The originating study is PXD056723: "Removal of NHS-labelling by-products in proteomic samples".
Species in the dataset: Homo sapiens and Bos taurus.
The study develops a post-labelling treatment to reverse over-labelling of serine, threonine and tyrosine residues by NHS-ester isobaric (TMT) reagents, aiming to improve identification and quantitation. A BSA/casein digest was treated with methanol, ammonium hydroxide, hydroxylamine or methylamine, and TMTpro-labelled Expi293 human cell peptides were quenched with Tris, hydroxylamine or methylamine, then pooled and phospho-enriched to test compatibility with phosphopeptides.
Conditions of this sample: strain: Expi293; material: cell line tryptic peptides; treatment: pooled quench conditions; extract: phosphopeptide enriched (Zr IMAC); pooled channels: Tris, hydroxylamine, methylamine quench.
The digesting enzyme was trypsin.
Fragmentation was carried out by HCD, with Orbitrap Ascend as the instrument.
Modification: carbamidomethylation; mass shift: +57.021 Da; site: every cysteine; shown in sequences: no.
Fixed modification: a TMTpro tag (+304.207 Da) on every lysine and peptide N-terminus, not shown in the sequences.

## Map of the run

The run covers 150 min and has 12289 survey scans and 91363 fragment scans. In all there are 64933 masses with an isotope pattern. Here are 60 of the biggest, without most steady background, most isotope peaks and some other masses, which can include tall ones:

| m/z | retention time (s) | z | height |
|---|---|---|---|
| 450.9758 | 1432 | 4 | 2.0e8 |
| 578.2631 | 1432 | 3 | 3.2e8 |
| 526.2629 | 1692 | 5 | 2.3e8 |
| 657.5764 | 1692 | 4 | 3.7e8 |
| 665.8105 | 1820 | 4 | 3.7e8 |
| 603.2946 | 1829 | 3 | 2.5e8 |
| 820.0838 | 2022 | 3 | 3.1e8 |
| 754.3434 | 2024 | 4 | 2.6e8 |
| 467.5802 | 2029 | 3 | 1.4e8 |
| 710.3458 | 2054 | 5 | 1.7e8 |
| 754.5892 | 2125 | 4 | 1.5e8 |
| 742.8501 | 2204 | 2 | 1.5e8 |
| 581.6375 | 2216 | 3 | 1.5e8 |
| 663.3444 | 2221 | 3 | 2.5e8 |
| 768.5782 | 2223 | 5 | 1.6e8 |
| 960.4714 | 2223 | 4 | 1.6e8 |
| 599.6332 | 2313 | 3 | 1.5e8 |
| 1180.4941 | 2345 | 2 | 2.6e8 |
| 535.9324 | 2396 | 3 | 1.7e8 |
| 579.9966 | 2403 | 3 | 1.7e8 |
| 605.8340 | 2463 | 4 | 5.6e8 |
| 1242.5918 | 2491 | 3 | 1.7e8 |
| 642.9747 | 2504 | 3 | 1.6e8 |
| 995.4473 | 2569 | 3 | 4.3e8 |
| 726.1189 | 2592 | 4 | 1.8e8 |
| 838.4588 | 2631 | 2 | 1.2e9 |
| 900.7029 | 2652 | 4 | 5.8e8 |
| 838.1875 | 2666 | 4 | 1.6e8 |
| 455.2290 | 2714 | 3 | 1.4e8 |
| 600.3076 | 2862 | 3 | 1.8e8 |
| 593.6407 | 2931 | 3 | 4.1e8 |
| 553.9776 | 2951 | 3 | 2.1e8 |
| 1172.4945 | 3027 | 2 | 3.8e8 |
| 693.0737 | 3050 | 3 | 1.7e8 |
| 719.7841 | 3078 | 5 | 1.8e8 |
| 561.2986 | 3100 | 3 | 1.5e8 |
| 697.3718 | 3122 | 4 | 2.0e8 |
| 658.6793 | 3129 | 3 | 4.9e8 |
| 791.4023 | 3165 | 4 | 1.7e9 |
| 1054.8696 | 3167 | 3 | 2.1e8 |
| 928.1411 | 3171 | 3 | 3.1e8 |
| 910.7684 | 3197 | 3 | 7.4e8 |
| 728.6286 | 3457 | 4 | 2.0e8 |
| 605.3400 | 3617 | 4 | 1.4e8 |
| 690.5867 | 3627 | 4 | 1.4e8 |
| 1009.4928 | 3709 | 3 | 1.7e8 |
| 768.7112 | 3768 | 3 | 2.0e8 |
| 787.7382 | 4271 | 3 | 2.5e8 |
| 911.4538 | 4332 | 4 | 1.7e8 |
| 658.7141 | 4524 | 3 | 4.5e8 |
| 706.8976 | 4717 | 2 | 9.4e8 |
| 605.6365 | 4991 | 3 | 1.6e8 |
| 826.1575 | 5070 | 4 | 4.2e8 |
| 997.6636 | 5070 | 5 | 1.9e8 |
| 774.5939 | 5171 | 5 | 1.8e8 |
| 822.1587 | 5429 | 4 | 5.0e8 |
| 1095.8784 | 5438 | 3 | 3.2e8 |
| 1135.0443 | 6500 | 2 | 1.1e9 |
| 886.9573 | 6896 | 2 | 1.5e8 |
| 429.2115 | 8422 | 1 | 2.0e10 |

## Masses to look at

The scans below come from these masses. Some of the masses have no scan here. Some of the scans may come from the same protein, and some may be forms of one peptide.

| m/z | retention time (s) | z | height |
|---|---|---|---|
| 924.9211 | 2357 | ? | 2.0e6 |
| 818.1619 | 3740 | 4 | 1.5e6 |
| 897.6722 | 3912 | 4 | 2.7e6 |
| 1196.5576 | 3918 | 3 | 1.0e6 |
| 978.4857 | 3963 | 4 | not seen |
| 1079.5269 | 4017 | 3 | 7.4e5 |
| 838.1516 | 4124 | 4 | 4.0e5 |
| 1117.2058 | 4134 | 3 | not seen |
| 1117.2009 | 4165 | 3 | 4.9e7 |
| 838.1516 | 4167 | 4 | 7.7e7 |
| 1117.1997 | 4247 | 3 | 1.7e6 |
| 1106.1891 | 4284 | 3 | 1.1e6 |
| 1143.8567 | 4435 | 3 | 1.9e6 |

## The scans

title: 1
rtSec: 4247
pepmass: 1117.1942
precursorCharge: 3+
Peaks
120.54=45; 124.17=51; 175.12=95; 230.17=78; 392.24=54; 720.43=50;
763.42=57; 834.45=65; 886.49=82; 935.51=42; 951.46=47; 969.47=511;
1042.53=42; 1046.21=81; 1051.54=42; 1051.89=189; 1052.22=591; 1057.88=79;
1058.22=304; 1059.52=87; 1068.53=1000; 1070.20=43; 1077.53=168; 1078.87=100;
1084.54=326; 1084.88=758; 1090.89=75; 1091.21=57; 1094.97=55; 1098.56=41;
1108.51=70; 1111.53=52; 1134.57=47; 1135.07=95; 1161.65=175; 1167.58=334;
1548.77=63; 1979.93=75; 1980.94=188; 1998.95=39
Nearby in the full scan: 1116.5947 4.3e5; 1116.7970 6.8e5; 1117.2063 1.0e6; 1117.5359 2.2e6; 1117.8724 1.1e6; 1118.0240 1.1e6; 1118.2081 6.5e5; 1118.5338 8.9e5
Possible peptides:
1. SATRPS[+79.9663]PS[+79.9663]PERSSTGPEPPAPTPLLAER [toss-up, 50%]
2. none of these [toss-up, 50%]
Protein: Serine/arginine repetitive matrix protein 2 (SRRM2, Q9UQ35), if the peptide is right
Identified fragments: 175.12: y1+, 392.24: b1+, 720.43: b4+, 886.49: b6-H3PO4+, 1042.53: y20-H2O++, 1051.54: y20++, 1084.54: p-H3PO4+++, 1084.88: p-H3PO4+++ 13C, 1094.97: b17++, 1111.53: p-NH3+++, 1134.57: y22-H3PO4++, 1135.07: y22-H3PO4++ 13C, 1161.65: y11+

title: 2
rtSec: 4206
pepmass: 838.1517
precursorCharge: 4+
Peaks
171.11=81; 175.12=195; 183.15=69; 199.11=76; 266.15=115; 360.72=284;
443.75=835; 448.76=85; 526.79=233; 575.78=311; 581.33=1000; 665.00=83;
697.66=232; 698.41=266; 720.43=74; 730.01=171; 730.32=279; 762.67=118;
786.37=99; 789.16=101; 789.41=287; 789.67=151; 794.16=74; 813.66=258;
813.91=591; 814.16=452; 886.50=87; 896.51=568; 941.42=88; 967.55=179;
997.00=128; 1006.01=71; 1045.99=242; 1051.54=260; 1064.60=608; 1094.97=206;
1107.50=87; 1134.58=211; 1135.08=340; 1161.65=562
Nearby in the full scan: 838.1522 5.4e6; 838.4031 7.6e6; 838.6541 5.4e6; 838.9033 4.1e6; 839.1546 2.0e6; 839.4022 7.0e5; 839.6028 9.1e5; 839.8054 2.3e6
Possible peptides:
1. SATRPS[+79.9663]PS[+79.9663]PERSSTGPEPPAPTPLLAER [very likely, 90%]
Protein: Serine/arginine repetitive matrix protein 2 (SRRM2, Q9UQ35)
Identified fragments: 171.11: internal PT-CO, 175.12: y1+, 199.11: internal PT, 266.15: internal PPA, 360.72: b4++, 443.75: b6-H3PO4++, 448.76: y8++, 575.78: b8-H3PO4++, 581.33: y11++, 698.41: y6+, 720.43: b4+, 730.32: b17+++, 762.67: b18+++, 813.66: p-H3PO4++++, 813.91: p-H3PO4++++ 13C, 814.16: p-H3PO4++++ 13C2, 886.50: b6-H3PO4+, 896.51: y8+, 967.55: y9+, 1045.99: b17-H3PO4++, 1051.54: y20++, 1064.60: y10+, 1094.97: b17++, 1134.58: y22-H3PO4++, 1135.08: y22-H3PO4++ 13C, 1161.65: y11+

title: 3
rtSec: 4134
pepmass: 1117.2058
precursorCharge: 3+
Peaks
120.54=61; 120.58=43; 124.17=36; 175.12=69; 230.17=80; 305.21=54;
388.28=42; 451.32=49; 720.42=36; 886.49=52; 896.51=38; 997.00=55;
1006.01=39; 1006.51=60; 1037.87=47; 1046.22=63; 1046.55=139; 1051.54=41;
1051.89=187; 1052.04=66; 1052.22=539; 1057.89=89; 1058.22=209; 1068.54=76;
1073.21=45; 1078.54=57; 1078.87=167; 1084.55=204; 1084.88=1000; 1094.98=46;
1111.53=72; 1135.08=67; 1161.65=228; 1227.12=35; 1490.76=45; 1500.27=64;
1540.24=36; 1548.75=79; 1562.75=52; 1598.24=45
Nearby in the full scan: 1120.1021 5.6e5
Same neutral mass as scan 2, in a different charge state. Recurring here: that scan's b4+, b17++, y1+, y8+, y11+ and y20++.
Possible peptides:
1. SATRPS[+79.9663]PS[+79.9663]PERSSTGPEPPAPTPLLAER [toss-up, 50%]
2. none of these [toss-up, 50%]
Protein: Serine/arginine repetitive matrix protein 2 (SRRM2, Q9UQ35), if the peptide is right
Identified fragments: 175.12: y1+, 305.21: whole tag, 720.42: b4+, 886.49: b6-H3PO4+, 896.51: y8+, 1051.54: y20++, 1052.04: y20++ 13C, 1084.55: p-H3PO4+++, 1094.98: b17++, 1111.53: p-NH3+++, 1161.65: y11+

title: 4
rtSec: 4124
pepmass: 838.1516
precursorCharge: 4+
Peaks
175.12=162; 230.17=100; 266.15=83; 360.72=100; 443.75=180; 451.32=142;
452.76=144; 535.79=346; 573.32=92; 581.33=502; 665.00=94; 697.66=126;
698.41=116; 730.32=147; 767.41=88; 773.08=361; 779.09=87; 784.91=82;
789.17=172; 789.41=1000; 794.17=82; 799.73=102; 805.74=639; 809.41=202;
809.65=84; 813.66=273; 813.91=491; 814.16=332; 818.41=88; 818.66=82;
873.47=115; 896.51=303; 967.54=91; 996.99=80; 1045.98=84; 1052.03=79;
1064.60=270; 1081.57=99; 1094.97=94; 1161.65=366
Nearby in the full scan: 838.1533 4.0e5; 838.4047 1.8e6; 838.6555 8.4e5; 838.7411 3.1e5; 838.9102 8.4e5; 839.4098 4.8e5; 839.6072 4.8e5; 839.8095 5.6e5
Possible peptides:
1. SATRPS[+79.9663]PSPERSS[+79.9663]TGPEPPAPTPLLAER [long shot, 15%]
2. SATRPS[+79.9663]PSPERS[+79.9663]STGPEPPAPTPLLAER [long shot, 15%]
3. SATRPSPS[+79.9663]PERSS[+79.9663]TGPEPPAPTPLLAER [long shot, 15%]
4. SATRPSPS[+79.9663]PERS[+79.9663]STGPEPPAPTPLLAER [long shot, 15%]
5. none of these [toss-up, 40%]
The fragments leave the site open.
Protein: Serine/arginine repetitive matrix protein 2 (SRRM2, Q9UQ35), if the peptide is right
Identified fragments (top candidate): 175.12: y1+, 266.15: internal PPA, 360.72: b4++, 443.75: b6-H3PO4++, 535.79: b8-H3PO4++, 581.33: y11++, 698.41: y6+, 730.32: b17+++, 813.66: p-H3PO4++++, 813.91: p-H3PO4++++ 13C, 814.16: p-H3PO4++++ 13C2, 896.51: y8+, 967.54: y9+, 1045.98: b17-H3PO4++, 1064.60: y10+, 1094.97: b17++, 1161.65: y11+

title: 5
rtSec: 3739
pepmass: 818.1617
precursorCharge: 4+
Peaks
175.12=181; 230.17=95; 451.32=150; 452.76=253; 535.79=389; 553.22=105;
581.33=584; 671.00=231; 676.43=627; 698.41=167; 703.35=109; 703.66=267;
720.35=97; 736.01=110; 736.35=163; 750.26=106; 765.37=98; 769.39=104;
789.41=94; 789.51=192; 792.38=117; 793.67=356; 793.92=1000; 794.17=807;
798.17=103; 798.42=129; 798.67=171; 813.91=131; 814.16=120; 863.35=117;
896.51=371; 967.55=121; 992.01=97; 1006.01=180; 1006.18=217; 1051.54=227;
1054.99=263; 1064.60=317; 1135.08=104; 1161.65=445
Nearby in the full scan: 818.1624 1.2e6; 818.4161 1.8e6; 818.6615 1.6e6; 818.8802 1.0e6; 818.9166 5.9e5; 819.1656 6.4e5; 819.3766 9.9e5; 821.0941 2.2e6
Compared with scan 2, the neutral mass is about 79.96 Da lighter. Shared peaks include that scan's y1+, y6+, y8+, y9+, y10+, y11+, y11++ and y20++. Moved by the same mass, divided by the ion's charge: scan 2's b17++ to 1054.99, b17+++ to 703.66, b18+++ to 736.01.
Possible peptides:
1. SATRPSPS[+79.9663]PERSSTGPEPPAPTPLLAER [likely, 80%]
2. none of these [long shot, 20%]
Protein: Serine/arginine repetitive matrix protein 2 (SRRM2, Q9UQ35), if the peptide is right
Identified fragments: 175.12: y1+, 452.76: b6++, 535.79: b8-H3PO4++, 581.33: y11++, 698.41: y6+, 703.66: b17+++, 720.35: y27++++, 736.01: b18+++, 736.35: b18+++ 13C, 793.67: p-H3PO4++++, 793.92: p-H3PO4++++ 13C, 794.17: p-H3PO4++++ 13C2, 896.51: y8+, 967.55: y9+, 1006.01: b17-H3PO4++, 1051.54: y20++, 1054.99: b17++, 1064.60: y10+, 1161.65: y11+

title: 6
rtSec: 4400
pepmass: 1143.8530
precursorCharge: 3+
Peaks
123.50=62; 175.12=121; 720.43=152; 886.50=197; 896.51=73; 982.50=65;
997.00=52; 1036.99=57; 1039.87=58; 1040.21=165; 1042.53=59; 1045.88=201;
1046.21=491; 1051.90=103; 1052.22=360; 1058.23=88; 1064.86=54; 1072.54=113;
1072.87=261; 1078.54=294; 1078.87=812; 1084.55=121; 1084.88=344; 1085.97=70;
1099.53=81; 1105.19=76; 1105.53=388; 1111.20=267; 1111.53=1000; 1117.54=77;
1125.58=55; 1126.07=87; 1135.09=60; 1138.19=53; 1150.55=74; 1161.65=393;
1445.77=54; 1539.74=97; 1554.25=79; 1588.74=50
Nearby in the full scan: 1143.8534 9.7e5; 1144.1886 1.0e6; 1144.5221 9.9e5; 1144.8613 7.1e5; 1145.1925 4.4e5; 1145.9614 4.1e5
Possible peptides:
1. SATRPS[+79.9663]PS[+79.9663]PERS[+79.9663]STGPEPPAPTPLLAER [long shot, 25%]
2. SATRPS[+79.9663]PS[+79.9663]PERSS[+79.9663]TGPEPPAPTPLLAER [long shot, 20%]
3. SATRPS[+79.9663]PS[+79.9663]PERSST[+79.9663]GPEPPAPTPLLAER [long shot, 10%]
4. none of these [toss-up, 45%]
The fragments leave the site open.
Protein: Serine/arginine repetitive matrix protein 2 (SRRM2, Q9UQ35), if the peptide is right
Identified fragments (top candidate): 175.12: y1+, 720.43: b4+, 886.50: b6-H3PO4+, 896.51: y8+, 1042.53: y20-H3PO4++, 1085.97: b17-H3PO4++, 1111.20: p-H3PO4+++, 1111.53: p-H3PO4+++ 13C, 1138.19: p-NH3+++, 1150.55: b8-H3PO4+, 1161.65: y11+

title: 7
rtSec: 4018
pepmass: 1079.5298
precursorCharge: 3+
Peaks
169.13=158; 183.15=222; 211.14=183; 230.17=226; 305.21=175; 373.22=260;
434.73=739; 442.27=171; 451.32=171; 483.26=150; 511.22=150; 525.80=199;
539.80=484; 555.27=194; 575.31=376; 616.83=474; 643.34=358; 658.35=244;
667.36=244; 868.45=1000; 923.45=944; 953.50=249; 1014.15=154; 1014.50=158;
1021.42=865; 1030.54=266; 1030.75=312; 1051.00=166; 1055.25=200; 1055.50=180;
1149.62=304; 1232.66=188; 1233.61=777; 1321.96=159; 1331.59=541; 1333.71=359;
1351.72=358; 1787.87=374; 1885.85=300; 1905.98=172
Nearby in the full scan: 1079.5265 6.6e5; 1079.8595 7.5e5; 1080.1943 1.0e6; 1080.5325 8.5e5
Possible peptides:
1. HGGSPQPLATTPLSQEPVNPPSEAS[+79.9663]PTR [likely, 70%]
2. HGGSPQPLATTPLSQEPVNPPS[+79.9663]EASPTR [long shot, 20%]
The fragments leave the site open.
Protein: Serine/arginine repetitive matrix protein 2 (SRRM2, Q9UQ35)
Identified fragments (top candidate): 183.15: internal PL-CO, 211.14: internal PL, 305.21: whole tag, 373.22: y3+, 434.73: b6++, 442.27: b1+, 483.26: b7++, 511.22: y9++, 539.80: b8++, 555.27: internal PLSQE, 575.31: b9++, 616.83: b10-H2O++, 643.34: b4+, 667.36: b11-H2O++, 868.45: b6+, 923.45: y9-H3PO4+, 953.50: b16++, 1021.42: y9+, 1149.62: b9+, 1232.66: b10-H2O+, 1233.61: y12-H3PO4+, 1331.59: y12+, 1333.71: b11-H2O+, 1351.72: b11+, 1787.87: y17-H3PO4+, 1885.85: y17+, 1905.98: b16+

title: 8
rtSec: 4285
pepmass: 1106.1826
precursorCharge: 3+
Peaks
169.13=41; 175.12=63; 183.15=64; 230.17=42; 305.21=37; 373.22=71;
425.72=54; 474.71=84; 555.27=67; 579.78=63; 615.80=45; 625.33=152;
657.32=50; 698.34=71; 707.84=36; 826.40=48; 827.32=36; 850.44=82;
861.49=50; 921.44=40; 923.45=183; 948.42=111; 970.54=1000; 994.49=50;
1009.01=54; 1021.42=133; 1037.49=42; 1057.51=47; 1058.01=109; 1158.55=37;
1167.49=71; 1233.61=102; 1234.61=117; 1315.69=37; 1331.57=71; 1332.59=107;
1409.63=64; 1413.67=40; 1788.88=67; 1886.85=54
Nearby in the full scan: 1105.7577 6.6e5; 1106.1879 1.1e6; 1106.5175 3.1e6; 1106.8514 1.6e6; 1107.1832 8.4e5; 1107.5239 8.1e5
Possible peptides:
1. HGGS[+79.9663]PQPLATTPLSQEPVNPPSEAS[+79.9663]PTR [likely, 70%]
2. HGGS[+79.9663]PQPLATTPLSQEPVNPPS[+79.9663]EASPTR [long shot, 20%]
The fragments leave the site open.
Protein: Serine/arginine repetitive matrix protein 2 (SRRM2, Q9UQ35)
Identified fragments (top candidate): 175.12: y1+, 305.21: whole tag, 373.22: y3+, 425.72: b6-H3PO4++, 474.71: b6++, 555.27: internal PLSQE, 579.78: b8++, 625.33: b4-H3PO4+, 826.40: y8-H3PO4+, 827.32: y7+, 850.44: b6-H3PO4+, 923.45: y9-H3PO4+, 948.42: b6+, 1021.42: y9+, 1037.49: y10-H3PO4+, 1158.55: b8+, 1233.61: y12-H3PO4+, 1234.61: y12-H3PO4+ 13C, 1409.63: y26++, 1413.67: b11-H2O+

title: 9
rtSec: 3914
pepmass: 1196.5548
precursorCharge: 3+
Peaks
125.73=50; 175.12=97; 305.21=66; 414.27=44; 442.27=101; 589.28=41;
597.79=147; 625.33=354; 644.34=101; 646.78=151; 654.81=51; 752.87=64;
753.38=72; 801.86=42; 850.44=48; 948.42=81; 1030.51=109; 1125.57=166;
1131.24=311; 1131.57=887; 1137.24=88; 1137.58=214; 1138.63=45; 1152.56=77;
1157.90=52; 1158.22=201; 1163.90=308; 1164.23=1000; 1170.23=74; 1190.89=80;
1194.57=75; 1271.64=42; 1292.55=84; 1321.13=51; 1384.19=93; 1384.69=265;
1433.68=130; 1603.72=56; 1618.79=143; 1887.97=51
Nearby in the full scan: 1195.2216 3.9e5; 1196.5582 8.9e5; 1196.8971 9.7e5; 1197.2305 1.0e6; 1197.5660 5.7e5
Possible peptides:
1. HGGS[+79.9663]PQPLATTPLSQEPVNPPSEAS[+79.9663]PTRDR [likely, 75%]
2. HGGS[+79.9663]PQPLATTPLSQEPVNPPS[+79.9663]EASPTRDR [long shot, 15%]
The fragments leave the site open.
Protein: Serine/arginine repetitive matrix protein 2 (SRRM2, Q9UQ35)
Identified fragments (top candidate): 175.12: y1+, 305.21: whole tag, 414.27: a1+, 442.27: b1+, 597.79: y11-H3PO4++, 625.33: b4-H3PO4+, 644.34: y5+, 646.78: y11++, 654.81: y12-H3PO4++, 752.87: y14-H3PO4++, 753.38: y14-H3PO4++ 13C, 801.86: y14++, 850.44: b6-H3PO4+, 948.42: b6+, 1163.90: p-H3PO4+++, 1164.23: p-H3PO4+++ 13C, 1190.89: p-NH3+++, 1194.57: y11-H3PO4+, 1271.64: y24-H3PO4++, 1292.55: y11+, 1384.19: y26-H3PO4++, 1384.69: y26-H3PO4++ 13C, 1887.97: b16-H3PO4+

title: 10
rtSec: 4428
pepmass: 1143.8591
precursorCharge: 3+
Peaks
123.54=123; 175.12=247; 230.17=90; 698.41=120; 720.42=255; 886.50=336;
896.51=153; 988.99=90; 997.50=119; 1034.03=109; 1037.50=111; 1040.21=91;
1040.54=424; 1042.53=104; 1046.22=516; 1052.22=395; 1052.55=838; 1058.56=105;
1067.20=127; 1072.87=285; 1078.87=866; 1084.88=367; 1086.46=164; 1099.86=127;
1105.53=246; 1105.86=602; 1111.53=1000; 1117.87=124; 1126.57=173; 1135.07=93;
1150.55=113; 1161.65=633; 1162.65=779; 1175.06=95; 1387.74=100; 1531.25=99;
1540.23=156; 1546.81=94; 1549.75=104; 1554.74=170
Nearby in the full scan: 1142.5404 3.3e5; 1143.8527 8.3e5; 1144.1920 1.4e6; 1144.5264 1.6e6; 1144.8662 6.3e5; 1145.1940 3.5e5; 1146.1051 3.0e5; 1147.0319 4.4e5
Possible peptides:
1. SATRPS[+79.9663]PS[+79.9663]PERS[+79.9663]STGPEPPAPTPLLAER [toss-up, 40%]
2. SATRPS[+79.9663]PS[+79.9663]PERSS[+79.9663]TGPEPPAPTPLLAER [long shot, 30%]
3. SATRPS[+79.9663]PS[+79.9663]PERSST[+79.9663]GPEPPAPTPLLAER [long shot, 15%]
4. none of these [long shot, 15%]
The fragments leave the site open.
Protein: Serine/arginine repetitive matrix protein 2 (SRRM2, Q9UQ35)
Identified fragments (top candidate): 175.12: y1+, 698.41: y6+, 720.42: b4+, 886.50: b6-H3PO4+, 896.51: y8+, 1042.53: y20-H3PO4++, 1150.55: b8-H3PO4+, 1161.65: y11+, 1162.65: y11+ 13C, 1387.74: y13+

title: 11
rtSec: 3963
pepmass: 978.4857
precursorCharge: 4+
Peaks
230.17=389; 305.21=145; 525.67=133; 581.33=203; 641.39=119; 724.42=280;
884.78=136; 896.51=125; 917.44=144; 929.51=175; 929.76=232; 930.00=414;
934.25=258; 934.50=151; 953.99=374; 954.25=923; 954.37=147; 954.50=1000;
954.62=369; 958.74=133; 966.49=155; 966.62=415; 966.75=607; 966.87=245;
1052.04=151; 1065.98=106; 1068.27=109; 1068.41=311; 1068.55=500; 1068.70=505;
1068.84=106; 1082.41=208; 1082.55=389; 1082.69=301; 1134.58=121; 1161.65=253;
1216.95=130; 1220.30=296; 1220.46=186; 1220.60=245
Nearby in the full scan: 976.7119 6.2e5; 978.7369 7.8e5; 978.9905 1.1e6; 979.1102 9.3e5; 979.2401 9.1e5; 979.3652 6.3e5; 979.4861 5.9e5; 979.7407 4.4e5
Possible peptides:
1. EKSATRPS[+79.9663]PS[+79.9663]PERSSTGPEPPAPTPLLAER [long shot, 30%]
2. EKSATRPS[+79.9663]PSPERSS[+79.9663]TGPEPPAPTPLLAER [long shot, 10%]
3. EKSATRPS[+79.9663]PSPERS[+79.9663]STGPEPPAPTPLLAER [long shot, 10%]
4. none of these [toss-up, 50%]
The fragments leave the site open.
Protein: Serine/arginine repetitive matrix protein 2 (SRRM2, Q9UQ35), if the peptide is right
Identified fragments (top candidate): 305.21: whole tag, 581.33: y11++, 641.39: b6++, 724.42: b8-H3PO4++, 896.51: y8+, 917.44: b19+++, 953.99: p-H3PO4++++, 954.25: p-H3PO4++++ 13C, 954.50: p-H3PO4++++ 13C2, 1134.58: b15-H3PO4++, 1161.65: y11+

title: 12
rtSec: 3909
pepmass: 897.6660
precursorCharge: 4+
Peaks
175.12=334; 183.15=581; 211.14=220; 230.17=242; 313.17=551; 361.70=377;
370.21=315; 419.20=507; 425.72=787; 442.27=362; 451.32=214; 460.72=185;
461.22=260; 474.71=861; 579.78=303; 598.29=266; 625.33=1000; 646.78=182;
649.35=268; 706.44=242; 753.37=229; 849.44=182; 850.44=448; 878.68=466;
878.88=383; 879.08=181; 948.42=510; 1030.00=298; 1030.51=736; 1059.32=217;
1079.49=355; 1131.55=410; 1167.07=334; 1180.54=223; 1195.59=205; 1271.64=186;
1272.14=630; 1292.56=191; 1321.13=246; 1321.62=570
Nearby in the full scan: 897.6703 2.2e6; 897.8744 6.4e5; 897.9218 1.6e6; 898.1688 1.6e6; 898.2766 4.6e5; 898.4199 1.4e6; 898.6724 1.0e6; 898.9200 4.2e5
Possible peptides:
1. HGGS[+79.9663]PQPLATTPLSQEPVNPPSEAS[+79.9663]PTRDR [toss-up, 50%]
2. HGGS[+79.9663]PQPLATTPLSQEPVNPPS[+79.9663]EASPTRDR [long shot, 25%]
3. HGGS[+79.9663]PQPLATTPLSQEPVNPPSEASPT[+79.9663]RDR [long shot, 10%]
4. none of these [long shot, 15%]
The fragments leave the site open.
Protein: Serine/arginine repetitive matrix protein 2 (SRRM2, Q9UQ35)
Identified fragments (top candidate): 175.12: y1+, 183.15: internal PL-CO, 211.14: internal PL, 313.17: b4-H3PO4++, 361.70: b5-H3PO4++, 425.72: b6-H3PO4++, 442.27: b1+, 474.71: b6++, 579.78: b8++, 625.33: b4-H3PO4+, 646.78: y11++, 850.44: b6-H3PO4+, 948.42: b6+, 1030.00: y19-H3PO4++, 1271.64: y24-H3PO4++, 1292.56: y11+

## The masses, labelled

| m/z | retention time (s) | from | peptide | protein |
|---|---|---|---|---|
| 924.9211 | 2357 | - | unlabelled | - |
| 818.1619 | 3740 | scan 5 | SATRPSPS[+79.9663]PERSSTGPEPPAPTPLLAER (uncertain) | SRRM2, if the peptide is right |
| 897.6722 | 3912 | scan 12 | HGGS[+79.9663]PQPLATTPLSQEPVNPPSEAS[+79.9663]PTRDR (site uncertain) | SRRM2 |
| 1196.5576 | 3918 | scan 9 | HGGS[+79.9663]PQPLATTPLSQEPVNPPSEAS[+79.9663]PTRDR (site uncertain) | SRRM2 |
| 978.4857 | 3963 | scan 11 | EKSATRPS[+79.9663]PS[+79.9663]PERSSTGPEPPAPTPLLAER (only a guess) | SRRM2, if the peptide is right |
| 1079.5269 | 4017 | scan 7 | HGGSPQPLATTPLSQEPVNPPSEAS[+79.9663]PTR (site uncertain) | SRRM2 |
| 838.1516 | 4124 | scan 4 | SATRPS[+79.9663]PSPERSS[+79.9663]TGPEPPAPTPLLAER (only a guess) | SRRM2, if the peptide is right |
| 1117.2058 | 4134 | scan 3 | SATRPS[+79.9663]PS[+79.9663]PERSSTGPEPPAPTPLLAER (uncertain) | SRRM2, if the peptide is right |
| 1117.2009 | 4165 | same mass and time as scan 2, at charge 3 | SATRPS[+79.9663]PS[+79.9663]PERSSTGPEPPAPTPLLAER | SRRM2 |
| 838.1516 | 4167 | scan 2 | SATRPS[+79.9663]PS[+79.9663]PERSSTGPEPPAPTPLLAER | SRRM2 |
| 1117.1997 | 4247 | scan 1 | SATRPS[+79.9663]PS[+79.9663]PERSSTGPEPPAPTPLLAER (only a guess) | SRRM2, if the peptide is right |
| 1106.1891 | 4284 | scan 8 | HGGS[+79.9663]PQPLATTPLSQEPVNPPSEAS[+79.9663]PTR (site uncertain) | SRRM2 |
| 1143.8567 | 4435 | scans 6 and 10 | SATRPS[+79.9663]PS[+79.9663]PERS[+79.9663]STGPEPPAPTPLLAER (site uncertain) | SRRM2 |

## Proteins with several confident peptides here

- Scans 2, 7, 8, 9, 10 and 12: 3 peptides of Serine/arginine repetitive matrix protein 2 (SRRM2, Q9UQ35). These scans cover residues 346-403 of its 2752 residues. Scans 1, 3, 4, 5, 6 and 11 may belong here too.